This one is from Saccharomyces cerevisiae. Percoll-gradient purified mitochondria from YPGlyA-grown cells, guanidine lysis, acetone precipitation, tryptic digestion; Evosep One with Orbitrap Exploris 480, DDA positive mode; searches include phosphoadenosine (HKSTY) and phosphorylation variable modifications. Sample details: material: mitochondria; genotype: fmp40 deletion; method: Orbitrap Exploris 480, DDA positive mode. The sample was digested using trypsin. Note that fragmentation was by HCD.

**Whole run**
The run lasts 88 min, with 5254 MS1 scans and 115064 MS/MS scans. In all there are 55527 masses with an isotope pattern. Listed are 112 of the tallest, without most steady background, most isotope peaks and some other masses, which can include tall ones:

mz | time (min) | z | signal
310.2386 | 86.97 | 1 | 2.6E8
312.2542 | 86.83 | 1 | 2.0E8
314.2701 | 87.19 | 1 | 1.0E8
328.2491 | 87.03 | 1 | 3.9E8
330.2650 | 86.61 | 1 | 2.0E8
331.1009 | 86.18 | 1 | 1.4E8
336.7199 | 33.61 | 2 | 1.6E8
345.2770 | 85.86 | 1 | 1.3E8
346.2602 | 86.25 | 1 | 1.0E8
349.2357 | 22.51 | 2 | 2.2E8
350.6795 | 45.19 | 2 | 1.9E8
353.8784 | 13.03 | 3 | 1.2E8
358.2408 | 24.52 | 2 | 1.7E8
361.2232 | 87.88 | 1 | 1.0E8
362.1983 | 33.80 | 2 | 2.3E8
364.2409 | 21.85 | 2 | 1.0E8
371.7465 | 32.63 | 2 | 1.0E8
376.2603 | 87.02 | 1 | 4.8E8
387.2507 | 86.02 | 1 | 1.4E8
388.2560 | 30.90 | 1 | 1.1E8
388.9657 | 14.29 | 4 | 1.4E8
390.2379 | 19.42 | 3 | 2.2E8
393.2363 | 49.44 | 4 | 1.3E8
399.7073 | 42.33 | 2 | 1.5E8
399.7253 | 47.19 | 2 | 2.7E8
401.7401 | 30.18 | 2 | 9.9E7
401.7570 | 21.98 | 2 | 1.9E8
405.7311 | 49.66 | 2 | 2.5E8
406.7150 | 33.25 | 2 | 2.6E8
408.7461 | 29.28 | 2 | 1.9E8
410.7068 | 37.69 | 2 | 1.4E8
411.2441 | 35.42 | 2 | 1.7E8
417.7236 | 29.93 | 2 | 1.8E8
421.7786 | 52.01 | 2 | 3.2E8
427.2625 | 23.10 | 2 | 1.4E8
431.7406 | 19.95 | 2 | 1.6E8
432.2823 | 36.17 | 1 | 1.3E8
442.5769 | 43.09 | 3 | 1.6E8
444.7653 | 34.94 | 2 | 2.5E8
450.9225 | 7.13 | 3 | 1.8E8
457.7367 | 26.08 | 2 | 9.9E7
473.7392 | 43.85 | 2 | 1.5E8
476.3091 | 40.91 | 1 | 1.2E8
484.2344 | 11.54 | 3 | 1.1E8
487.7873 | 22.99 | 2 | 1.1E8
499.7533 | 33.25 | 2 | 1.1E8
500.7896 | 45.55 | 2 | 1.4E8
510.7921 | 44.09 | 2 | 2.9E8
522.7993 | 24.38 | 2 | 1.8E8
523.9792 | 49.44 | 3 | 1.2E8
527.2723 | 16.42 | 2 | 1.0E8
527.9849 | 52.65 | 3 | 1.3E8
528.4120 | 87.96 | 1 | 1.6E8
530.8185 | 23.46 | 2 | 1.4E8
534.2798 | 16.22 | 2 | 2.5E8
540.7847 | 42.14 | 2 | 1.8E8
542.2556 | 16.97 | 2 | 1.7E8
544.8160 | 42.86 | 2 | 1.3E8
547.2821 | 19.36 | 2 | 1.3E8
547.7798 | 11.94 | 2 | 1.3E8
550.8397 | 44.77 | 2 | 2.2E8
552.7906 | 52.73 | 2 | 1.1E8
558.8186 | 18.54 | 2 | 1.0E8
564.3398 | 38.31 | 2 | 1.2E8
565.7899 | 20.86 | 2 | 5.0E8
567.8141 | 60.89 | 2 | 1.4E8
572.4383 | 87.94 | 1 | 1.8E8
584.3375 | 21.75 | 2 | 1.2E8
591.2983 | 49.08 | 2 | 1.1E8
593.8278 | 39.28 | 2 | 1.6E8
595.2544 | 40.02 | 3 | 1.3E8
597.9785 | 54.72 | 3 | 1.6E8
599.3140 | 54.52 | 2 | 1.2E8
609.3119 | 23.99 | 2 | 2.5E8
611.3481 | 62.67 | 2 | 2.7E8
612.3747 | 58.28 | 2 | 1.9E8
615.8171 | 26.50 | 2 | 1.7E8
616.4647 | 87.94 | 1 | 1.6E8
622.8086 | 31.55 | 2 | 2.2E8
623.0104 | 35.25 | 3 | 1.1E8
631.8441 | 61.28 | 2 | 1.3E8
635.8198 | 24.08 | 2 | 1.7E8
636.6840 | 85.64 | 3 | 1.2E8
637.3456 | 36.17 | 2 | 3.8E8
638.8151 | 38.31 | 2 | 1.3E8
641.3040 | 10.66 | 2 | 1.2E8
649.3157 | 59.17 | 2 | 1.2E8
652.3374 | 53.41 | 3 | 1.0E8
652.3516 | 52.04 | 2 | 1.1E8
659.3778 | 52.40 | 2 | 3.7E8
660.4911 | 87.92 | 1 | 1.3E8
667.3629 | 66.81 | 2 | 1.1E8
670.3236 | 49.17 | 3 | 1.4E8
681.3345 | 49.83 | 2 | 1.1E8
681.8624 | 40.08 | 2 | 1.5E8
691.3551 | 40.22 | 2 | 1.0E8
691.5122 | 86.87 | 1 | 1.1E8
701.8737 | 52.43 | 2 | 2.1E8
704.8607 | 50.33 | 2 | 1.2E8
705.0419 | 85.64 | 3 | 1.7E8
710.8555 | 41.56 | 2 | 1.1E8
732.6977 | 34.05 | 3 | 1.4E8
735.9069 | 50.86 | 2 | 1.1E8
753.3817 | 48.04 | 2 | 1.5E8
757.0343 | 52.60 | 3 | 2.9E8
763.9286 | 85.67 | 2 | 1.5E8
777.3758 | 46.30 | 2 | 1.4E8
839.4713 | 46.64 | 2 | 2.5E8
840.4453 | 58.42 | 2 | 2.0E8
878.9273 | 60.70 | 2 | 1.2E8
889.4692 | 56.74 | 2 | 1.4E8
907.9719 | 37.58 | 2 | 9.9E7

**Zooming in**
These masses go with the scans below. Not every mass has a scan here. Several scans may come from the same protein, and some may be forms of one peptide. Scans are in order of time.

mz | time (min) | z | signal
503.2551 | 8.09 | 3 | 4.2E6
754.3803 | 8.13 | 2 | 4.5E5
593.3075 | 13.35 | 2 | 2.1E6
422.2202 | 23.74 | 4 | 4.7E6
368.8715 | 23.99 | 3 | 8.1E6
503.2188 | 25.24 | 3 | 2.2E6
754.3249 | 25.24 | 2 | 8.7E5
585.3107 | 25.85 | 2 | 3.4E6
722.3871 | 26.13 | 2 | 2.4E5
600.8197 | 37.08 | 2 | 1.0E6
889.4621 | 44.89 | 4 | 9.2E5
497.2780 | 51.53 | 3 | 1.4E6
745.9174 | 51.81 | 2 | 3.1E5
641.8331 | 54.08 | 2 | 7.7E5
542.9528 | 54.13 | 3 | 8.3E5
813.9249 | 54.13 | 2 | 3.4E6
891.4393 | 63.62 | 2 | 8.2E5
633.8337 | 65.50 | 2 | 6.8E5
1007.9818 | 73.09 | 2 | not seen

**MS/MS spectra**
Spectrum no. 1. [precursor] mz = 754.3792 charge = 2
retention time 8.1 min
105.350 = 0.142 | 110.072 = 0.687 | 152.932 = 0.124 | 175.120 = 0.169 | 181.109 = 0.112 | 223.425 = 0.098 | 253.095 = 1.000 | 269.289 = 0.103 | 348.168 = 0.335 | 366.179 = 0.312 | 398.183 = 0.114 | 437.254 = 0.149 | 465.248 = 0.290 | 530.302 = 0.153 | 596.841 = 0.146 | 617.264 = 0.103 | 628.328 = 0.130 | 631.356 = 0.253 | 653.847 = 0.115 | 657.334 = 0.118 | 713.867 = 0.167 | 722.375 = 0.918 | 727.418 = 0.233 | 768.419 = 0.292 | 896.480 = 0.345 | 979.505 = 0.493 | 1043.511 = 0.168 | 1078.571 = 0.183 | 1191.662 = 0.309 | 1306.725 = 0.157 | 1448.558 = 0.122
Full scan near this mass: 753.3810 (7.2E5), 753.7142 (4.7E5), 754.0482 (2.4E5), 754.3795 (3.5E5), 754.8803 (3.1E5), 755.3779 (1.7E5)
Call: HDLVM[Oxidation]QHTLQNR, 99%
Source protein: Mitochondrial escape protein 2 (YME2, P32843)
Interpreted peaks:
105.350 = 0.142 <?> | 110.072 = 0.687 <imm H> | 152.932 = 0.124 <?> | 175.120 = 0.169 <y1> | 181.109 = 0.112 <?> | 223.425 = 0.098 <?> | 253.095 = 1.000 <b2> | 269.289 = 0.103 <?> | 348.168 = 0.335 <b3-H2O> | 366.179 = 0.312 <b3> | 398.183 = 0.114 <?> | 437.254 = 0.149 <a4> | 465.248 = 0.290 <b4> | 530.302 = 0.153 <?> | 596.841 = 0.146 <?> | 617.264 = 0.103 <?> | 628.328 = 0.130 <?> | 631.356 = 0.253 <y5> | 653.847 = 0.115 <?> | 657.334 = 0.118 <?> | 713.867 = 0.167 <?> | 722.375 = 0.918 <p-CH4SO++> | 727.418 = 0.233 <?> | 768.419 = 0.292 <y6> | 896.480 = 0.345 <y7> | 979.505 = 0.493 <?> | 1043.511 = 0.168 <y8> | 1078.571 = 0.183 <?> | 1191.662 = 0.309 <y10-CH4SO> | 1306.725 = 0.157 <?> | 1448.558 = 0.122 <?>

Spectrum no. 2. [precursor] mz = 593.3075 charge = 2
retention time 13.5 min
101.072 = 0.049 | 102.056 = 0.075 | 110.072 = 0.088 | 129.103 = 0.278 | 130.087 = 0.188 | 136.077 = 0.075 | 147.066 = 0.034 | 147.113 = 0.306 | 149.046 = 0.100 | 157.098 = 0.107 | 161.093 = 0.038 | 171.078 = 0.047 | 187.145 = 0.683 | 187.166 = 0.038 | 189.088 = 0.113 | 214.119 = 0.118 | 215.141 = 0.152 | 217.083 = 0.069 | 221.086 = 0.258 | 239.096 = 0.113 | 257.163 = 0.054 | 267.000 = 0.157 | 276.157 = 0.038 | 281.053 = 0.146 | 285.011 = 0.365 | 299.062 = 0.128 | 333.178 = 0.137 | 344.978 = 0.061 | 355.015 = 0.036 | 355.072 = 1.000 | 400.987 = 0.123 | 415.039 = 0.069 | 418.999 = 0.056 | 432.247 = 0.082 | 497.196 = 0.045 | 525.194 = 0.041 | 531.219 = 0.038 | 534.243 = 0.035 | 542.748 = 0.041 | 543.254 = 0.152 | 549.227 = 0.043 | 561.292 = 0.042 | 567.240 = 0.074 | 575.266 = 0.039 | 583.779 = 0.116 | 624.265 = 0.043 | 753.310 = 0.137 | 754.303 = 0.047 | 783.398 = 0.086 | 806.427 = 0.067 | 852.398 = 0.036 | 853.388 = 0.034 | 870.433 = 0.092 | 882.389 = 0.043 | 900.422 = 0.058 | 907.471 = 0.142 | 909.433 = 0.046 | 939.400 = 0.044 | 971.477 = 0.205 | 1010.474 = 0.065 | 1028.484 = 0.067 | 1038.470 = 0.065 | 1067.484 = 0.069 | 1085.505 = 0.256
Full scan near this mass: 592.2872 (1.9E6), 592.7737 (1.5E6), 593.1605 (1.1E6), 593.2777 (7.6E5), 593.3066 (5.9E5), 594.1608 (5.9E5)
Call: TLTSSTM[Oxidation]TSIK, 90%
Source protein: Mitochondrial escape protein 2 (YME2, P32843)
Interpreted peaks:
101.072 = 0.049 <?> | 102.056 = 0.075 <?> | 110.072 = 0.088 <?> | 129.103 = 0.278 <y1-H2O> | 130.087 = 0.188 <y1-NH3> | 136.077 = 0.075 <?> | 147.066 = 0.034 <?> | 147.113 = 0.306 <y1> | 149.046 = 0.100 <?> | 157.098 = 0.107 <?> | 161.093 = 0.038 <?> | 171.078 = 0.047 <?> | 187.145 = 0.683 <a2> | 187.166 = 0.038 <?> | 189.088 = 0.113 <?> | 214.119 = 0.118 <?> | 215.141 = 0.152 <b2> | 217.083 = 0.069 <?> | 221.086 = 0.258 <?> | 239.096 = 0.113 <?> | 257.163 = 0.054 <?> | 267.000 = 0.157 <?> | 276.157 = 0.038 <?> | 281.053 = 0.146 <?> | 285.011 = 0.365 <?> | 299.062 = 0.128 <?> | 333.178 = 0.137 <?> | 344.978 = 0.061 <?> | 355.015 = 0.036 <?> | 355.072 = 1.000 <?> | 400.987 = 0.123 <?> | 415.039 = 0.069 <?> | 418.999 = 0.056 <?> | 432.247 = 0.082 <?> | 497.196 = 0.045 <?> | 525.194 = 0.041 <?> | 531.219 = 0.038 <?> | 534.243 = 0.035 <?> | 542.748 = 0.041 <?> | 543.254 = 0.152 <?> | 549.227 = 0.043 <?> | 561.292 = 0.042 <?> | 567.240 = 0.074 <?> | 575.266 = 0.039 <?> | 583.779 = 0.116 <?> | 624.265 = 0.043 <?> | 753.310 = 0.137 <?> | 754.303 = 0.047 <?> | 783.398 = 0.086 <y7> | 806.427 = 0.067 <y8-CH4SO> | 852.398 = 0.036 <?> | 853.388 = 0.034 <?> | 870.433 = 0.092 <y8> | 882.389 = 0.043 <?> | 900.422 = 0.058 <?> | 907.471 = 0.142 <?> | 909.433 = 0.046 <?> | 939.400 = 0.044 <?> | 971.477 = 0.205 <y9> | 1010.474 = 0.065 <?> | 1028.484 = 0.067 <?> | 1038.470 = 0.065 <?> | 1067.484 = 0.069 <?> | 1085.505 = 0.256 <?>

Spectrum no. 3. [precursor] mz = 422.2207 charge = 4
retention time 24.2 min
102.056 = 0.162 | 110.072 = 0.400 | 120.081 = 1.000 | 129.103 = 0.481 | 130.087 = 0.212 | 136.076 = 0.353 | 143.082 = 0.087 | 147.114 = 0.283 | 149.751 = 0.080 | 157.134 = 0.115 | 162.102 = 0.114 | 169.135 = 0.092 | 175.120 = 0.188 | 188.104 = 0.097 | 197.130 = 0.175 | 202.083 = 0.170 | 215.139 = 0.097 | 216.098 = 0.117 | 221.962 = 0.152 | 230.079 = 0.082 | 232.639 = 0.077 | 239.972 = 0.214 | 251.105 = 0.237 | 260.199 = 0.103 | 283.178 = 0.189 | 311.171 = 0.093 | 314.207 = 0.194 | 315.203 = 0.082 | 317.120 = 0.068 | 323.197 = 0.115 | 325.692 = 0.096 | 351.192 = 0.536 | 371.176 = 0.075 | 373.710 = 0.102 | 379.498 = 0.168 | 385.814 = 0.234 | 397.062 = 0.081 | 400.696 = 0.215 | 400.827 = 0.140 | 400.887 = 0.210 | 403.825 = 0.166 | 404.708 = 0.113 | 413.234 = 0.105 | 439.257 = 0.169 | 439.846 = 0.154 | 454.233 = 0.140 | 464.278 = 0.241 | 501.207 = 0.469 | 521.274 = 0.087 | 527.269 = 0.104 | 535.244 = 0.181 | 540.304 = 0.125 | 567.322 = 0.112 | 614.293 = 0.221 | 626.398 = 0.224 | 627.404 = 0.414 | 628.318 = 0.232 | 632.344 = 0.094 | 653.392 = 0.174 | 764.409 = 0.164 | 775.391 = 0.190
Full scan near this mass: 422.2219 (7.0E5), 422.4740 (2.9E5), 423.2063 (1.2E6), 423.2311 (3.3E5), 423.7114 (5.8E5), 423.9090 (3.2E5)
Call: RGHLVSNFFTNHTR, 90%
Source protein: Mitochondrial escape protein 2 (YME2, P32843)
Interpreted peaks:
102.056 = 0.162 <?> | 110.072 = 0.400 <imm H> | 120.081 = 1.000 <imm F> | 129.103 = 0.481 <?> | 130.087 = 0.212 <?> | 136.076 = 0.353 <?> | 143.082 = 0.087 <?> | 147.114 = 0.283 <?> | 149.751 = 0.080 <?> | 157.134 = 0.115 <?> | 162.102 = 0.114 <?> | 169.135 = 0.092 <?> | 175.120 = 0.188 <y1> | 188.104 = 0.097 <?> | 197.130 = 0.175 <?> | 202.083 = 0.170 <?> | 215.139 = 0.097 <?> | 216.098 = 0.117 <?> | 221.962 = 0.152 <?> | 230.079 = 0.082 <?> | 232.639 = 0.077 <b4++> | 239.972 = 0.214 <?> | 251.105 = 0.237 <?> | 260.199 = 0.103 <?> | 283.178 = 0.189 <?> | 311.171 = 0.093 <?> | 314.207 = 0.194 <?> | 315.203 = 0.082 <?> | 317.120 = 0.068 <?> | 323.197 = 0.115 <a3> | 325.692 = 0.096 <b6++> | 351.192 = 0.536 <b3> | 371.176 = 0.075 <?> | 373.710 = 0.102 <b7-H2O++> | 379.498 = 0.168 <?> | 385.814 = 0.234 <?> | 397.062 = 0.081 <?> | 400.696 = 0.215 <?> | 400.827 = 0.140 <?> | 400.887 = 0.210 <?> | 403.825 = 0.166 <?> | 404.708 = 0.113 <?> | 413.234 = 0.105 <y3> | 439.257 = 0.169 <?> | 439.846 = 0.154 <?> | 454.233 = 0.140 <?> | 464.278 = 0.241 <b4> | 501.207 = 0.469 <?> | 521.274 = 0.087 <b9-NH3++> | 527.269 = 0.104 <y4> | 535.244 = 0.181 <?> | 540.304 = 0.125 <?> | 567.322 = 0.112 <?> | 614.293 = 0.221 <?> | 626.398 = 0.224 <?> | 627.404 = 0.414 <?> | 628.318 = 0.232 <y5> | 632.344 = 0.094 <?> | 653.392 = 0.174 <?> | 764.409 = 0.164 <b7> | 775.391 = 0.190 <y6>

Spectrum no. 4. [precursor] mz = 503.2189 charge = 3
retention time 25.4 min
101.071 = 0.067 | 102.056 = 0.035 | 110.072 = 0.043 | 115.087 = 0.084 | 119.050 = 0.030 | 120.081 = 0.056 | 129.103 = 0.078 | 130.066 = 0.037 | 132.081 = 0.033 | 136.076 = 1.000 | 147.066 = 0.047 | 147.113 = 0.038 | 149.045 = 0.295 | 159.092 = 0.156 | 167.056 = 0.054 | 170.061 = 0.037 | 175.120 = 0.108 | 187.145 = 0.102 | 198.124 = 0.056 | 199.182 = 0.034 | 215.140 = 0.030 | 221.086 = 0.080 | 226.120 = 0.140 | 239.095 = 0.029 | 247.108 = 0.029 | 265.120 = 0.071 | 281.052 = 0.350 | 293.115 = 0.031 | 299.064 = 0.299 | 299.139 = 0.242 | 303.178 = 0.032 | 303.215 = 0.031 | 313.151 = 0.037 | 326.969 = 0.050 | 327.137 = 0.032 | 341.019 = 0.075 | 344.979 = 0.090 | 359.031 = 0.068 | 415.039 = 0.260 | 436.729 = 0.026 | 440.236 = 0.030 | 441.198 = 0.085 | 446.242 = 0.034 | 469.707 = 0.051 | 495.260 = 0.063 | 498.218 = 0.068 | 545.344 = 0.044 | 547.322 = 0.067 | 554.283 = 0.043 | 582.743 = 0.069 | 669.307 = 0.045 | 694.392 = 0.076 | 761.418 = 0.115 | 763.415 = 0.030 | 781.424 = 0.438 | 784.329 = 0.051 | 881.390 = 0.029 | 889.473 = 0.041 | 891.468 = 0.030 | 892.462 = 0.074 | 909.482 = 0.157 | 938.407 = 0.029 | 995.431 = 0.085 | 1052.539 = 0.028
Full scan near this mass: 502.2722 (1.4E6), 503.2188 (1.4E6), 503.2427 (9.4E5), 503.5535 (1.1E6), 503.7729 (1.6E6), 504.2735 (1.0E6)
Call: YYWGGPDDNHQR, 99%
Source protein: Mitochondrial escape protein 2 (YME2, P32843)
Interpreted peaks:
101.071 = 0.067 <imm Q> | 102.056 = 0.035 <?> | 110.072 = 0.043 <imm H> | 115.087 = 0.084 <?> | 119.050 = 0.030 <?> | 120.081 = 0.056 <?> | 129.103 = 0.078 <?> | 130.066 = 0.037 <?> | 132.081 = 0.033 <?> | 136.076 = 1.000 <imm Y> | 147.066 = 0.047 <?> | 147.113 = 0.038 <?> | 149.045 = 0.295 <?> | 159.092 = 0.156 <imm W> | 167.056 = 0.054 <?> | 170.061 = 0.037 <?> | 175.120 = 0.108 <y1> | 187.145 = 0.102 <?> | 198.124 = 0.056 <?> | 199.182 = 0.034 <?> | 215.140 = 0.030 <?> | 221.086 = 0.080 <?> | 226.120 = 0.140 <?> | 239.095 = 0.029 <?> | 247.108 = 0.029 <?> | 265.120 = 0.071 <?> | 281.052 = 0.350 <?> | 293.115 = 0.031 <?> | 299.064 = 0.299 <?> | 299.139 = 0.242 <a2> | 303.178 = 0.032 <y2> | 303.215 = 0.031 <?> | 313.151 = 0.037 <?> | 326.969 = 0.050 <?> | 327.137 = 0.032 <b2> | 341.019 = 0.075 <?> | 344.979 = 0.090 <?> | 359.031 = 0.068 <?> | 415.039 = 0.260 <?> | 436.729 = 0.026 <?> | 440.236 = 0.030 <y3> | 441.198 = 0.085 <y7++> | 446.242 = 0.034 <?> | 469.707 = 0.051 <y8++> | 495.260 = 0.063 <?> | 498.218 = 0.068 <y9++> | 545.344 = 0.044 <?> | 547.322 = 0.067 <?> | 554.283 = 0.043 <y4> | 582.743 = 0.069 <y10-NH3++> | 669.307 = 0.045 <y5> | 694.392 = 0.076 <?> | 761.418 = 0.115 <?> | 763.415 = 0.030 <?> | 781.424 = 0.438 <?> | 784.329 = 0.051 <y6> | 881.390 = 0.029 <y7> | 889.473 = 0.041 <?> | 891.468 = 0.030 <?> | 892.462 = 0.074 <?> | 909.482 = 0.157 <?> | 938.407 = 0.029 <y8> | 995.431 = 0.085 <y9> | 1052.539 = 0.028 <?>
Looks chimeric with: YYEYQSELEKR/3 at m/z 503.24, with y2 303.215, y4 545.344, y6 761.418, y7 889.473, y8 1052.539

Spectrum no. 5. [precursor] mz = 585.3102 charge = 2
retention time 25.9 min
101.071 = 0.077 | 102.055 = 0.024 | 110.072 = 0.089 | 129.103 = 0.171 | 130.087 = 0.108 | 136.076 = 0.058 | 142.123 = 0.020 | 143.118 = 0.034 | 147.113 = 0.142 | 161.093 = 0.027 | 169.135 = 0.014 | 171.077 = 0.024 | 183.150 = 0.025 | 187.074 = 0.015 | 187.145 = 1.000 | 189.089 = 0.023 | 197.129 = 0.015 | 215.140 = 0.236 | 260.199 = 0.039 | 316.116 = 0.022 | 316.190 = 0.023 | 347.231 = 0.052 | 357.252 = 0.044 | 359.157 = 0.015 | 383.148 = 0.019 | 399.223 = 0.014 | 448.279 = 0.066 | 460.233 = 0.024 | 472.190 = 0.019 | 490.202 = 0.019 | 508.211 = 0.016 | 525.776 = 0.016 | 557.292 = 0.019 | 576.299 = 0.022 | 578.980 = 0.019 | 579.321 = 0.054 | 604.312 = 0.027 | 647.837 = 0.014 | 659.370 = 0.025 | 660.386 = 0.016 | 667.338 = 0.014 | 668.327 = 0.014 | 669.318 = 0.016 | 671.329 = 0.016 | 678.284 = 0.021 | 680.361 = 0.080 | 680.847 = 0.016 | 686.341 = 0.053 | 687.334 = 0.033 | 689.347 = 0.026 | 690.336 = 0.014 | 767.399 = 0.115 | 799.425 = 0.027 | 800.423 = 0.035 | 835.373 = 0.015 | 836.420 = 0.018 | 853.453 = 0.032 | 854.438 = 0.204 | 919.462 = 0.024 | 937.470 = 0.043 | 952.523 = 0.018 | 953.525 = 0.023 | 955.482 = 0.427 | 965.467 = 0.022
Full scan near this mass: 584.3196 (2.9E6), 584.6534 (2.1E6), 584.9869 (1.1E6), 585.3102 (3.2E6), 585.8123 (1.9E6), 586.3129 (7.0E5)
Against scan 2, this peptide measures about 15.99 Da lighter. The peaks in common include scan 2's b2 and y1. Shifted by that mass: that scan's y7 to 767.399, y8 to 854.438, y9 to 955.482.
Call: TLTSSTMTSIK, 99%
Source protein: Mitochondrial escape protein 2 (YME2, P32843)
Interpreted peaks:
101.071 = 0.077 <?> | 102.055 = 0.024 <?> | 110.072 = 0.089 <?> | 129.103 = 0.171 <y1-H2O> | 130.087 = 0.108 <y1-NH3> | 136.076 = 0.058 <?> | 142.123 = 0.020 <?> | 143.118 = 0.034 <?> | 147.113 = 0.142 <y1> | 161.093 = 0.027 <int(TS-CO)> | 169.135 = 0.014 <?> | 171.077 = 0.024 <int(TS-H2O)> | 183.150 = 0.025 <?> | 187.074 = 0.015 <?> | 187.145 = 1.000 <a2> | 189.089 = 0.023 <int(TS)> | 197.129 = 0.015 <b2-H2O> | 215.140 = 0.236 <b2> | 260.199 = 0.039 <y2> | 316.116 = 0.022 <?> | 316.190 = 0.023 <b3> | 347.231 = 0.052 <y3> | 357.252 = 0.044 <?> | 359.157 = 0.015 <?> | 383.148 = 0.019 <?> | 399.223 = 0.014 <?> | 448.279 = 0.066 <y4> | 460.233 = 0.024 <?> | 472.190 = 0.019 <?> | 490.202 = 0.019 <?> | 508.211 = 0.016 <?> | 525.776 = 0.016 <y10-H2O++> | 557.292 = 0.019 <?> | 576.299 = 0.022 <?> | 578.980 = 0.019 <?> | 579.321 = 0.054 <y5> | 604.312 = 0.027 <?> | 647.837 = 0.014 <?> | 659.370 = 0.025 <?> | 660.386 = 0.016 <?> | 667.338 = 0.014 <?> | 668.327 = 0.014 <?> | 669.318 = 0.016 <?> | 671.329 = 0.016 <?> | 678.284 = 0.021 <?> | 680.361 = 0.080 <?> | 680.847 = 0.016 <?> | 686.341 = 0.053 <?> | 687.334 = 0.033 <?> | 689.347 = 0.026 <?> | 690.336 = 0.014 <?> | 767.399 = 0.115 <y7> | 799.425 = 0.027 <?> | 800.423 = 0.035 <?> | 835.373 = 0.015 <?> | 836.420 = 0.018 <y8-H2O> | 853.453 = 0.032 <?> | 854.438 = 0.204 <y8> | 919.462 = 0.024 <?> | 937.470 = 0.043 <y9-H2O> | 952.523 = 0.018 <?> | 953.525 = 0.023 <?> | 955.482 = 0.427 <y9> | 965.467 = 0.022 <?>

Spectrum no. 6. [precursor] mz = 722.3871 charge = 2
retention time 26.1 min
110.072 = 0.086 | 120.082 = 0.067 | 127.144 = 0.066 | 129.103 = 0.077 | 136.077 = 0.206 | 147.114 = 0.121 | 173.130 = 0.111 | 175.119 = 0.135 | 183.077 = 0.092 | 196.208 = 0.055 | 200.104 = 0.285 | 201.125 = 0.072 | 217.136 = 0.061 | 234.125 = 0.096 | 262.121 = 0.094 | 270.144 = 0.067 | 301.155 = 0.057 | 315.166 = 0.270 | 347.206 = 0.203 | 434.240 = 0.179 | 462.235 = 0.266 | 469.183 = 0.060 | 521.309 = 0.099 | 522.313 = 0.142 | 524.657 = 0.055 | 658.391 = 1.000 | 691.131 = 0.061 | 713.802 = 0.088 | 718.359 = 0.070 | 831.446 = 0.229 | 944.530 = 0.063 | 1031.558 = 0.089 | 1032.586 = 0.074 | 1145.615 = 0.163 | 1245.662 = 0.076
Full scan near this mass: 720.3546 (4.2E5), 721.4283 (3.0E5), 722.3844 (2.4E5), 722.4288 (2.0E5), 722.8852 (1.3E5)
Call: AQVNSLIQQN[Deamidated]TAR, 98%
Source protein: Mitochondrial escape protein 2 (YME2, P32843)
Interpreted peaks:
110.072 = 0.086 <?> | 120.082 = 0.067 <?> | 127.144 = 0.066 <?> | 129.103 = 0.077 <?> | 136.077 = 0.206 <?> | 147.114 = 0.121 <?> | 173.130 = 0.111 <?> | 175.119 = 0.135 <y1> | 183.077 = 0.092 <b2-NH3> | 196.208 = 0.055 <?> | 200.104 = 0.285 <b2> | 201.125 = 0.072 <?> | 217.136 = 0.061 <?> | 234.125 = 0.096 <?> | 262.121 = 0.094 <?> | 270.144 = 0.067 <?> | 301.155 = 0.057 <int(VNS)> | 315.166 = 0.270 <?> | 347.206 = 0.203 <y3> | 434.240 = 0.179 <?> | 462.235 = 0.266 <y4> | 469.183 = 0.060 <?> | 521.309 = 0.099 <?> | 522.313 = 0.142 <?> | 524.657 = 0.055 <?> | 658.391 = 1.000 <?> | 691.131 = 0.061 <?> | 713.802 = 0.088 <?> | 718.359 = 0.070 <y6> | 831.446 = 0.229 <y7> | 944.530 = 0.063 <y8> | 1031.558 = 0.089 <y9> | 1032.586 = 0.074 <?> | 1145.615 = 0.163 <y10> | 1245.662 = 0.076 <?>

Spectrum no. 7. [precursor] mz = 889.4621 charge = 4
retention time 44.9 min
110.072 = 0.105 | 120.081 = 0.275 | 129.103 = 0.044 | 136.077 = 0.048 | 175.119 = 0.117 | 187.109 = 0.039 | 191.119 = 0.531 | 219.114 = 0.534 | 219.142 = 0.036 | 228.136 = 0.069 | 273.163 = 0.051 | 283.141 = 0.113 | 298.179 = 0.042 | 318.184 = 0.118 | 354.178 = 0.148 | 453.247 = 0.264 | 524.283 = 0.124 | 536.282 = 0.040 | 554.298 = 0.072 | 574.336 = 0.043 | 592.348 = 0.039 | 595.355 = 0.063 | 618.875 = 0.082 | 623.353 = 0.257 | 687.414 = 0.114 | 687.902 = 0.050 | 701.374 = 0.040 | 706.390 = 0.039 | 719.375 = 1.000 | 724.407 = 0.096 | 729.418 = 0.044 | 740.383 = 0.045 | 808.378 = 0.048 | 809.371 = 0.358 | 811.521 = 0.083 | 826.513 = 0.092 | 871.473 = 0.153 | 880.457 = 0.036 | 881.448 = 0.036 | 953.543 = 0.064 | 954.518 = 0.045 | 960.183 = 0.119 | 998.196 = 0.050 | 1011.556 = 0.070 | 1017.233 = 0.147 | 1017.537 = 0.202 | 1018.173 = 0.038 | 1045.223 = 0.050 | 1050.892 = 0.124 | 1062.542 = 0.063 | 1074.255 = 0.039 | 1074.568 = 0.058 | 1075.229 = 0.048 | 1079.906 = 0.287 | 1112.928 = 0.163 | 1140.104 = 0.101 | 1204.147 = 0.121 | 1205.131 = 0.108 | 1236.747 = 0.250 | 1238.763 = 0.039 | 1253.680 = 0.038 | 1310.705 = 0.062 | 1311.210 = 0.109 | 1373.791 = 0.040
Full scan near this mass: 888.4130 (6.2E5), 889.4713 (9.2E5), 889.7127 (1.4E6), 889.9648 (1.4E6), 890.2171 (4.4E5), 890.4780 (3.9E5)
Call: AFVSTGDGTVNVKEEDYLQQHPEAKPVIVIDR, 90%
Source protein: Mitochondrial escape protein 2 (YME2, P32843)
Interpreted peaks:
110.072 = 0.105 <imm H> | 120.081 = 0.275 <imm F> | 129.103 = 0.044 <?> | 136.077 = 0.048 <imm Y> | 175.119 = 0.117 <y1> | 187.109 = 0.039 <?> | 191.119 = 0.531 <a2> | 219.114 = 0.534 <b2> | 219.142 = 0.036 <?> | 228.136 = 0.069 <?> | 273.163 = 0.051 <?> | 283.141 = 0.113 <?> | 298.179 = 0.042 <?> | 318.184 = 0.118 <b3> | 354.178 = 0.148 <?> | 453.247 = 0.264 <?> | 524.283 = 0.124 <?> | 536.282 = 0.040 <?> | 554.298 = 0.072 <?> | 574.336 = 0.043 <?> | 592.348 = 0.039 <?> | 595.355 = 0.063 <?> | 618.875 = 0.082 <y11++> | 623.353 = 0.257 <?> | 687.414 = 0.114 <y12++> | 687.902 = 0.050 <?> | 701.374 = 0.040 <?> | 706.390 = 0.039 <?> | 719.375 = 1.000 <?> | 724.407 = 0.096 <?> | 729.418 = 0.044 <?> | 740.383 = 0.045 <?> | 808.378 = 0.048 <?> | 809.371 = 0.358 <?> | 811.521 = 0.083 <y7> | 826.513 = 0.092 <?> | 871.473 = 0.153 <?> | 880.457 = 0.036 <?> | 881.448 = 0.036 <?> | 953.543 = 0.064 <y16++> | 954.518 = 0.045 <?> | 960.183 = 0.119 <?> | 998.196 = 0.050 <y26+++> | 1011.556 = 0.070 <?> | 1017.233 = 0.147 <?> | 1017.537 = 0.202 <?> | 1018.173 = 0.038 <?> | 1045.223 = 0.050 <?> | 1050.892 = 0.124 <y28+++> | 1062.542 = 0.063 <?> | 1074.255 = 0.039 <?> | 1074.568 = 0.058 <?> | 1075.229 = 0.048 <?> | 1079.906 = 0.287 <y29+++> | 1112.928 = 0.163 <y30+++> | 1140.104 = 0.101 <y19++> | 1204.147 = 0.121 <y20++> | 1205.131 = 0.108 <?> | 1236.747 = 0.250 <y11> | 1238.763 = 0.039 <?> | 1253.680 = 0.038 <y21++> | 1310.705 = 0.062 <y22++> | 1311.210 = 0.109 <y22++ M+1> | 1373.791 = 0.040 <y12>

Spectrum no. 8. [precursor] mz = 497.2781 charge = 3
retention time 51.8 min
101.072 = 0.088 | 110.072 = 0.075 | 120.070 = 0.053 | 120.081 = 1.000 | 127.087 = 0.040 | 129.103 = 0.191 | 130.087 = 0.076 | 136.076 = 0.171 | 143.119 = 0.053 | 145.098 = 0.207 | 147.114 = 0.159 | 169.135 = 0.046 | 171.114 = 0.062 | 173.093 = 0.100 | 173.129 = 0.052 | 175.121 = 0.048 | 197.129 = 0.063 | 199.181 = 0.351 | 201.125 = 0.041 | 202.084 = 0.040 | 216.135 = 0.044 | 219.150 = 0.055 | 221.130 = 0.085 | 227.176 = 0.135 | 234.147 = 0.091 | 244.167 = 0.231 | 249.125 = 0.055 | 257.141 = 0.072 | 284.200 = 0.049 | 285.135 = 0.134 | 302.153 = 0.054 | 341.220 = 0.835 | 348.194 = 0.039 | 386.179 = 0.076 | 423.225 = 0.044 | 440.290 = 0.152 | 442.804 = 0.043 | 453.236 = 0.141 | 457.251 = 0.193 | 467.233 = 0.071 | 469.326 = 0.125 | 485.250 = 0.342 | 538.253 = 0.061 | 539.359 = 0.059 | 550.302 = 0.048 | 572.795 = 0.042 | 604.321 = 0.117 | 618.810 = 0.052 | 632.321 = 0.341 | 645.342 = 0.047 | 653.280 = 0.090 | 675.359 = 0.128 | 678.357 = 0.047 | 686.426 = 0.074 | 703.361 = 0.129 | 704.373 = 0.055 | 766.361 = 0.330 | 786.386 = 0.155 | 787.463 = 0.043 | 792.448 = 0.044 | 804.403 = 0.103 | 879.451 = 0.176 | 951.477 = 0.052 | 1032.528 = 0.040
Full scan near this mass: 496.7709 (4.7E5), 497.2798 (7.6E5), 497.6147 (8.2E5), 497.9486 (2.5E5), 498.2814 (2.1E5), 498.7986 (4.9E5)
Call: RDGGVFATFVVPPK, 99%
Source protein: Mitochondrial escape protein 2 (YME2, P32843)
Interpreted peaks:
101.072 = 0.088 <?> | 110.072 = 0.075 <?> | 120.070 = 0.053 <?> | 120.081 = 1.000 <imm F> | 127.087 = 0.040 <?> | 129.103 = 0.191 <y1-H2O> | 130.087 = 0.076 <y1-NH3> | 136.076 = 0.171 <?> | 143.119 = 0.053 <?> | 145.098 = 0.207 <int(AT-CO)> | 147.114 = 0.159 <y1> | 169.135 = 0.046 <int(VP-CO)> | 171.114 = 0.062 <y3++> | 173.093 = 0.100 <int(AT)> | 173.129 = 0.052 <?> | 175.121 = 0.048 <?> | 197.129 = 0.063 <int(VP)> | 199.181 = 0.351 <?> | 201.125 = 0.041 <?> | 202.084 = 0.040 <?> | 216.135 = 0.044 <?> | 219.150 = 0.055 <?> | 221.130 = 0.085 <int(TF-CO)> | 227.176 = 0.135 <?> | 234.147 = 0.091 <?> | 244.167 = 0.231 <y2> | 249.125 = 0.055 <int(TF)> | 257.141 = 0.072 <?> | 284.200 = 0.049 <?> | 285.135 = 0.134 <?> | 302.153 = 0.054 <?> | 341.220 = 0.835 <y3> | 348.194 = 0.039 <int(TFV)> | 386.179 = 0.076 <b4> | 423.225 = 0.044 <?> | 440.290 = 0.152 <y4> | 442.804 = 0.043 <?> | 453.236 = 0.141 <?> | 457.251 = 0.193 <a5> | 467.233 = 0.071 <b5-H2O> | 469.326 = 0.125 <?> | 485.250 = 0.342 <b5> | 538.253 = 0.061 <?> | 539.359 = 0.059 <y5> | 550.302 = 0.048 <?> | 572.795 = 0.042 <?> | 604.321 = 0.117 <a6> | 618.810 = 0.052 <?> | 632.321 = 0.341 <b6> | 645.342 = 0.047 <?> | 653.280 = 0.090 <?> | 675.359 = 0.128 <a7> | 678.357 = 0.047 <?> | 686.426 = 0.074 <y6> | 703.361 = 0.129 <b7> | 704.373 = 0.055 <?> | 766.361 = 0.330 <?> | 786.386 = 0.155 <b8-H2O> | 787.463 = 0.043 <?> | 792.448 = 0.044 <?> | 804.403 = 0.103 <b8> | 879.451 = 0.176 <?> | 951.477 = 0.052 <b9> | 1032.528 = 0.040 <b10-H2O>
Looks chimeric with: ILLDDFEK/2 at m/z 496.77, with b2 227.176, y3 423.225, y4 538.253, y5 653.280, y6 766.361, y7 879.451

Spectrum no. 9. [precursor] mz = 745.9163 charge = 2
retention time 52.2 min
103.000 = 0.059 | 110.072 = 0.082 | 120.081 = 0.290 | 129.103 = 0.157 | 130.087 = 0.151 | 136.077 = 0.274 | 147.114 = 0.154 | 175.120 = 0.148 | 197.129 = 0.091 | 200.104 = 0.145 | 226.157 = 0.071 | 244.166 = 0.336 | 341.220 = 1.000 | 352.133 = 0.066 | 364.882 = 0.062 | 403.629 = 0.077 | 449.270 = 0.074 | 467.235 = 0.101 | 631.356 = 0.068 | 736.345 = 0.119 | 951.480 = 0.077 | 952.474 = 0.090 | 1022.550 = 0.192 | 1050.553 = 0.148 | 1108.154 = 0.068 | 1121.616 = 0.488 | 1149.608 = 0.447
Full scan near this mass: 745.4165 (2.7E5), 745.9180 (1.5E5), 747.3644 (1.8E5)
Call: RDGGVFATFVVPPK picked at isotope +1, 90%
Source protein: Mitochondrial escape protein 2 (YME2, P32843)
Interpreted peaks:
103.000 = 0.059 <?> | 110.072 = 0.082 <?> | 120.081 = 0.290 <imm F> | 129.103 = 0.157 <y1-H2O> | 130.087 = 0.151 <y1-NH3> | 136.077 = 0.274 <?> | 147.114 = 0.154 <y1> | 175.120 = 0.148 <?> | 197.129 = 0.091 <int(VP)> | 200.104 = 0.145 <?> | 226.157 = 0.071 <y2-H2O> | 244.166 = 0.336 <y2> | 341.220 = 1.000 <y3> | 352.133 = 0.066 <?> | 364.882 = 0.062 <?> | 403.629 = 0.077 <?> | 449.270 = 0.074 <?> | 467.235 = 0.101 <b5-H2O> | 631.356 = 0.068 <?> | 736.345 = 0.119 <?> | 951.480 = 0.077 <b9> | 952.474 = 0.090 <?> | 1022.550 = 0.192 <a10> | 1050.553 = 0.148 <b10> | 1108.154 = 0.068 <?> | 1121.616 = 0.488 <a11> | 1149.608 = 0.447 <b11>

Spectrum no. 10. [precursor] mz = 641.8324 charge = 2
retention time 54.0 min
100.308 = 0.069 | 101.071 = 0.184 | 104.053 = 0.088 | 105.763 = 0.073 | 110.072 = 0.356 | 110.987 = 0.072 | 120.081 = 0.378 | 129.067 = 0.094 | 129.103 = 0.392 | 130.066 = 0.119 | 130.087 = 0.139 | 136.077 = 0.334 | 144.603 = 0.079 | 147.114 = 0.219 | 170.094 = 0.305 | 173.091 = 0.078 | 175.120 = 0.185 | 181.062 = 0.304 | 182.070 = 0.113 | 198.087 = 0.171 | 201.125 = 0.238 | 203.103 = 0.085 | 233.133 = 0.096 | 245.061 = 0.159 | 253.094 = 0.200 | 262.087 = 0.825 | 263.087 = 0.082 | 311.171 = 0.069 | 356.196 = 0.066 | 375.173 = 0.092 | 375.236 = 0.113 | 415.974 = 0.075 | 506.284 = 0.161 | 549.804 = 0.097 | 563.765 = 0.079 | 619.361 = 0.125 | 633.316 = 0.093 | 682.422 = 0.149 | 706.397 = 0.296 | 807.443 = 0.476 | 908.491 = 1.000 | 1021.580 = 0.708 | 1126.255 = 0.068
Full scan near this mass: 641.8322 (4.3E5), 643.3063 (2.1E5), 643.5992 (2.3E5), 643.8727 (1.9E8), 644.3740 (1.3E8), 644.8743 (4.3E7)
Call: NM[Oxidation]LTTSLMSIR, 99%
Source protein: Mitochondrial escape protein 2 (YME2, P32843)
Interpreted peaks:
100.308 = 0.069 <?> | 101.071 = 0.184 <?> | 104.053 = 0.088 <imm M> | 105.763 = 0.073 <?> | 110.072 = 0.356 <?> | 110.987 = 0.072 <?> | 120.081 = 0.378 <?> | 129.067 = 0.094 <?> | 129.103 = 0.392 <?> | 130.066 = 0.119 <?> | 130.087 = 0.139 <?> | 136.077 = 0.334 <?> | 144.603 = 0.079 <?> | 147.114 = 0.219 <?> | 170.094 = 0.305 <?> | 173.091 = 0.078 <?> | 175.120 = 0.185 <y1> | 181.062 = 0.304 <?> | 182.070 = 0.113 <?> | 198.087 = 0.171 <b2-CH4SO> | 201.125 = 0.238 <int(SL)> | 203.103 = 0.085 <int(TT)> | 233.133 = 0.096 <?> | 245.061 = 0.159 <b2-NH3> | 253.094 = 0.200 <?> | 262.087 = 0.825 <b2> | 263.087 = 0.082 <?> | 311.171 = 0.069 <b3-CH4SO> | 356.196 = 0.066 <?> | 375.173 = 0.092 <b3> | 375.236 = 0.113 <y3> | 415.974 = 0.075 <?> | 506.284 = 0.161 <y4> | 549.804 = 0.097 <?> | 563.765 = 0.079 <?> | 619.361 = 0.125 <y5> | 633.316 = 0.093 <p-NH3++> | 682.422 = 0.149 <?> | 706.397 = 0.296 <y6> | 807.443 = 0.476 <y7> | 908.491 = 1.000 <y8> | 1021.580 = 0.708 <y9> | 1126.255 = 0.068 <?>

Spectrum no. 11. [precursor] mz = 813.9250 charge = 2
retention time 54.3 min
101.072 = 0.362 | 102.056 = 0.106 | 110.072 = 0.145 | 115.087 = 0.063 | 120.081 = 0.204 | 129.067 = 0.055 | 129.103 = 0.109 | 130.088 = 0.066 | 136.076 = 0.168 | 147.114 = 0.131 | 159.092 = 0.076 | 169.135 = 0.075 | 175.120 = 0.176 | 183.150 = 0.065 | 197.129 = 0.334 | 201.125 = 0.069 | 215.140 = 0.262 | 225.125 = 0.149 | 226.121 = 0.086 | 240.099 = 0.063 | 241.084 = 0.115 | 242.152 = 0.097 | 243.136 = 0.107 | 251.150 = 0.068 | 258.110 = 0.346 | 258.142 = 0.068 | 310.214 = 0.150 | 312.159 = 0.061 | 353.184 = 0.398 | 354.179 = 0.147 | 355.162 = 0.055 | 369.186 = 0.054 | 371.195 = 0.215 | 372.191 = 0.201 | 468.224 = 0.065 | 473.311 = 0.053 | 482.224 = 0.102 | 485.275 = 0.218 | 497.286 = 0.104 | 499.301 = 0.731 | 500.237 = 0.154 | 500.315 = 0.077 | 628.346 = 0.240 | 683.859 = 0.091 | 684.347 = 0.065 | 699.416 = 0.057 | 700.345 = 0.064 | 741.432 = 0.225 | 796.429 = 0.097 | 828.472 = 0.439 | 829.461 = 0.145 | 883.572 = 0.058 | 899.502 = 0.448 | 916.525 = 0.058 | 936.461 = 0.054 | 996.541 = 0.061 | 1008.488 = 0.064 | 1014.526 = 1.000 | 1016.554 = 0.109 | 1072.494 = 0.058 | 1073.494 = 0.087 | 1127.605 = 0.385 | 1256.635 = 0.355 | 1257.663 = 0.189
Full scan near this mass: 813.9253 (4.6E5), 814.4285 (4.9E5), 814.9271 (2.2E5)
Call: ELQEIDASLEPLGGR, 99%
Source protein: Mitochondrial escape protein 2 (YME2, P32843)
Interpreted peaks:
101.072 = 0.362 <imm Q> | 102.056 = 0.106 <a1> | 110.072 = 0.145 <?> | 115.087 = 0.063 <?> | 120.081 = 0.204 <?> | 129.067 = 0.055 <?> | 129.103 = 0.109 <?> | 130.088 = 0.066 <?> | 136.076 = 0.168 <?> | 147.114 = 0.131 <?> | 159.092 = 0.076 <?> | 169.135 = 0.075 <?> | 175.120 = 0.176 <y1> | 183.150 = 0.065 <?> | 197.129 = 0.334 <?> | 201.125 = 0.069 <int(SL)> | 215.140 = 0.262 <a2> | 225.125 = 0.149 <b2-H2O> | 226.121 = 0.086 <?> | 240.099 = 0.063 <int(QE-H2O)> | 241.084 = 0.115 <?> | 242.152 = 0.097 <int(LQ)> | 243.136 = 0.107 <b2> | 251.150 = 0.068 <?> | 258.110 = 0.346 <int(QE)> | 258.142 = 0.068 <?> | 310.214 = 0.150 <?> | 312.159 = 0.061 <?> | 353.184 = 0.398 <b3-H2O> | 354.179 = 0.147 <?> | 355.162 = 0.055 <?> | 369.186 = 0.054 <?> | 371.195 = 0.215 <b3> | 372.191 = 0.201 <?> | 468.224 = 0.065 <?> | 473.311 = 0.053 <?> | 482.224 = 0.102 <b4-H2O> | 485.275 = 0.218 <?> | 497.286 = 0.104 <?> | 499.301 = 0.731 <y5> | 500.237 = 0.154 <b4> | 500.315 = 0.077 <?> | 628.346 = 0.240 <y6> | 683.859 = 0.091 <y13-H2O++> | 684.347 = 0.065 <y13-NH3++> | 699.416 = 0.057 <?> | 700.345 = 0.064 <?> | 741.432 = 0.225 <y7> | 796.429 = 0.097 <?> | 828.472 = 0.439 <y8> | 829.461 = 0.145 <?> | 883.572 = 0.058 <?> | 899.502 = 0.448 <y9> | 916.525 = 0.058 <?> | 936.461 = 0.054 <?> | 996.541 = 0.061 <?> | 1008.488 = 0.064 <?> | 1014.526 = 1.000 <y10> | 1016.554 = 0.109 <?> | 1072.494 = 0.058 <?> | 1073.494 = 0.087 <?> | 1127.605 = 0.385 <y11> | 1256.635 = 0.355 <?> | 1257.663 = 0.189 <?>

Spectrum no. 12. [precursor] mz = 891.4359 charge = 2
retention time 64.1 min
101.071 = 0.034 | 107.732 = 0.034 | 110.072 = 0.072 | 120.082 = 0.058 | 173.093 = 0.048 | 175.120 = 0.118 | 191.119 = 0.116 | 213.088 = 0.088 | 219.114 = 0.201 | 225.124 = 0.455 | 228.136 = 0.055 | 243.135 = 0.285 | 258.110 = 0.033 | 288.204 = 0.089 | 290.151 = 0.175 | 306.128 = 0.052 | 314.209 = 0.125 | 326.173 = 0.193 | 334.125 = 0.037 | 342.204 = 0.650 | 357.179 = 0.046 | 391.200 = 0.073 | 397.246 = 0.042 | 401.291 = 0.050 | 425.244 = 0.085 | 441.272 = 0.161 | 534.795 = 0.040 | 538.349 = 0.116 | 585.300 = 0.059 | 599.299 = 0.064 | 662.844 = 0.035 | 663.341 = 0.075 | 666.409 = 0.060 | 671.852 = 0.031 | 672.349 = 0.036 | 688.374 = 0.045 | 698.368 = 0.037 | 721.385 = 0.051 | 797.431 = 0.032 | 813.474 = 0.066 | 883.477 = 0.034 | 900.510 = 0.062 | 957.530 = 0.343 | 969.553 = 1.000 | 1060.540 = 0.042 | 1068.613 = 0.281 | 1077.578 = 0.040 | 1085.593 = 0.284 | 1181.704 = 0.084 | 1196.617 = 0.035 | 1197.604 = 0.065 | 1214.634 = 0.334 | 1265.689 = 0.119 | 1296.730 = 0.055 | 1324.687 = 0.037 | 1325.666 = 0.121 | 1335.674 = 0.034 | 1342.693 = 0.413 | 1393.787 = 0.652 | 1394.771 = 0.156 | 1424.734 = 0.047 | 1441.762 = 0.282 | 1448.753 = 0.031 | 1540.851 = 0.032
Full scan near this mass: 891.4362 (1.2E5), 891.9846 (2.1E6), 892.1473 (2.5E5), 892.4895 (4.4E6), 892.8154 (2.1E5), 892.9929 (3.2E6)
Call: unknown

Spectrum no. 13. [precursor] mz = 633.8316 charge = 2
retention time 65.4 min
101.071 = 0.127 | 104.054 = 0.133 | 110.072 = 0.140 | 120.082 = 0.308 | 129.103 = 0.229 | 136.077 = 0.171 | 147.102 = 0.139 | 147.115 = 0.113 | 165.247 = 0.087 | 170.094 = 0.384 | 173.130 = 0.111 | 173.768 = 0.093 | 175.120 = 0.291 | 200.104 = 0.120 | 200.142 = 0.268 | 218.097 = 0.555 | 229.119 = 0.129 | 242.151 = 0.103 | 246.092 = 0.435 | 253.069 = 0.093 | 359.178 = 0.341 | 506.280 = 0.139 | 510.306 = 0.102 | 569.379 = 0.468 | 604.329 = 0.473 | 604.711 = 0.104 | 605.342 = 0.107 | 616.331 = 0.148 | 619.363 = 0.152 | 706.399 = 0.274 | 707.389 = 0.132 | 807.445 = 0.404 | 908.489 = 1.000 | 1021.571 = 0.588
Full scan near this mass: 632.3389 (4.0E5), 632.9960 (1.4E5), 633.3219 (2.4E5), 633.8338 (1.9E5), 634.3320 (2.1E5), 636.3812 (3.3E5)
Relative to scan 10, the neutral mass is about 16.00 Da lighter. Shared peaks include scan 10's y1, y4, y5, y6, y7, y8 and y9. Shifted by that mass: that scan's b2 to 246.092, b3 to 359.178.
Call: NMLTTSLMSIR, 99%
Source protein: Mitochondrial escape protein 2 (YME2, P32843)
Interpreted peaks:
101.071 = 0.127 <?> | 104.054 = 0.133 <imm M> | 110.072 = 0.140 <?> | 120.082 = 0.308 <?> | 129.103 = 0.229 <?> | 136.077 = 0.171 <?> | 147.102 = 0.139 <?> | 147.115 = 0.113 <?> | 165.247 = 0.087 <?> | 170.094 = 0.384 <?> | 173.130 = 0.111 <?> | 173.768 = 0.093 <?> | 175.120 = 0.291 <y1> | 200.104 = 0.120 <?> | 200.142 = 0.268 <?> | 218.097 = 0.555 <a2> | 229.119 = 0.129 <?> | 242.151 = 0.103 <?> | 246.092 = 0.435 <b2> | 253.069 = 0.093 <?> | 359.178 = 0.341 <b3> | 506.280 = 0.139 <y4> | 510.306 = 0.102 <?> | 569.379 = 0.468 <?> | 604.329 = 0.473 <?> | 604.711 = 0.104 <?> | 605.342 = 0.107 <?> | 616.331 = 0.148 <?> | 619.363 = 0.152 <y5> | 706.399 = 0.274 <y6> | 707.389 = 0.132 <?> | 807.445 = 0.404 <y7> | 908.489 = 1.000 <y8> | 1021.571 = 0.588 <y9>

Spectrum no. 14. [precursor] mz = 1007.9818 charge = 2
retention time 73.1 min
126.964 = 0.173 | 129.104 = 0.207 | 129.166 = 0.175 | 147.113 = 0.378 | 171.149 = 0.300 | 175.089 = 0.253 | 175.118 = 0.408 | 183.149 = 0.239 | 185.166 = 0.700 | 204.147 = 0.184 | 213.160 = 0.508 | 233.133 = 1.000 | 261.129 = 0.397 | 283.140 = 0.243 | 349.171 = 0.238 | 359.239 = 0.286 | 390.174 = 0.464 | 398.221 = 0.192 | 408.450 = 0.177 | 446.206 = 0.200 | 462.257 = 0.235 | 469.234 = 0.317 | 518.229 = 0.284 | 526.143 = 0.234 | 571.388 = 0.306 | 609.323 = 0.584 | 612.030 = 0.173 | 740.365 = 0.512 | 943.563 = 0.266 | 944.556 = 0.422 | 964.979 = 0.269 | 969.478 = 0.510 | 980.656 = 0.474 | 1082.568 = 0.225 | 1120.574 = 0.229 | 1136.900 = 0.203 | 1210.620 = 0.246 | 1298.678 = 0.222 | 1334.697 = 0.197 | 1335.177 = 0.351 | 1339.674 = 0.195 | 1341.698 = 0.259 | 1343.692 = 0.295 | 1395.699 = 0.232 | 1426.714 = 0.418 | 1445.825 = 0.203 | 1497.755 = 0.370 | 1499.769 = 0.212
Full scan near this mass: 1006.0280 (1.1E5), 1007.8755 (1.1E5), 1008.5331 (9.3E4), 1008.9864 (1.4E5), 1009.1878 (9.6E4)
Call: M[Oxidation]IEQASEQITQMFLSDK, 99%
Source protein: Mitochondrial escape protein 2 (YME2, P32843)
Interpreted peaks:
126.964 = 0.173 <?> | 129.104 = 0.207 <y1-H2O> | 129.166 = 0.175 <?> | 147.113 = 0.378 <y1> | 171.149 = 0.300 <?> | 175.089 = 0.253 <?> | 175.118 = 0.408 <?> | 183.149 = 0.239 <?> | 185.166 = 0.700 <?> | 204.147 = 0.184 <?> | 213.160 = 0.508 <?> | 233.133 = 1.000 <a2> | 261.129 = 0.397 <b2> | 283.140 = 0.243 <?> | 349.171 = 0.238 <y3> | 359.239 = 0.286 <?> | 390.174 = 0.464 <b3> | 398.221 = 0.192 <?> | 408.450 = 0.177 <?> | 446.206 = 0.200 <?> | 462.257 = 0.235 <y4> | 469.234 = 0.317 <?> | 518.229 = 0.284 <b4> | 526.143 = 0.234 <?> | 571.388 = 0.306 <?> | 609.323 = 0.584 <y5> | 612.030 = 0.173 <?> | 740.365 = 0.512 <y6> | 943.563 = 0.266 <?> | 944.556 = 0.422 <?> | 964.979 = 0.269 <?> | 969.478 = 0.510 <y8> | 980.656 = 0.474 <?> | 1082.568 = 0.225 <y9> | 1120.574 = 0.229 <?> | 1136.900 = 0.203 <?> | 1210.620 = 0.246 <y10> | 1298.678 = 0.222 <?> | 1334.697 = 0.197 <?> | 1335.177 = 0.351 <?> | 1339.674 = 0.195 <y11> | 1341.698 = 0.259 <?> | 1343.692 = 0.295 <?> | 1395.699 = 0.232 <?> | 1426.714 = 0.418 <y12> | 1445.825 = 0.203 <?> | 1497.755 = 0.370 <y13> | 1499.769 = 0.212 <?>

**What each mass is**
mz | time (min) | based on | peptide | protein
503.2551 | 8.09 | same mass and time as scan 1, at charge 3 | HDLVM[Oxidation]QHTLQNR | YME2
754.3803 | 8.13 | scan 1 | HDLVM[Oxidation]QHTLQNR | YME2
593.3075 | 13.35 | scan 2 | TLTSSTM[Oxidation]TSIK | YME2
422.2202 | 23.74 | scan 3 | RGHLVSNFFTNHTR | YME2
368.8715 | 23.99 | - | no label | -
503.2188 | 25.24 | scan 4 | YYWGGPDDNHQR | YME2
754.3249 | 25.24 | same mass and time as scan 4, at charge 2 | YYWGGPDDNHQR | YME2
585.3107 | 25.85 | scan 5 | TLTSSTMTSIK | YME2
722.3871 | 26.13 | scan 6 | AQVNSLIQQN[Deamidated]TAR | YME2
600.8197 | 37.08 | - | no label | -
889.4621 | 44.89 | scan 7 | AFVSTGDGTVNVKEEDYLQQHPEAKPVIVIDR | YME2
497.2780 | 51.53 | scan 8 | RDGGVFATFVVPPK | YME2
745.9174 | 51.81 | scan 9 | RDGGVFATFVVPPK picked at isotope +1 | YME2
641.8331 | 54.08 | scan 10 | NM[Oxidation]LTTSLMSIR | YME2
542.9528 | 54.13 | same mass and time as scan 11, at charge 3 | ELQEIDASLEPLGGR | YME2
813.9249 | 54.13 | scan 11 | ELQEIDASLEPLGGR | YME2
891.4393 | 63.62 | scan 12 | no label | -
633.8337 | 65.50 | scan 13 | NMLTTSLMSIR | YME2
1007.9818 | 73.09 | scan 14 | M[Oxidation]IEQASEQITQMFLSDK | YME2

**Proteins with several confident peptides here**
- Scans 1, 2, 3, 4, 5, 6, 7, 8, 9, 10, 11, 13 and 14: 10 peptides of Mitochondrial escape protein 2 (YME2, P32843). These scans cover residues 136-149, 153-165, 274-287, 335-357, 394-405, 473-483, 492-523, 645-659 and 683-699 of its 850 residues.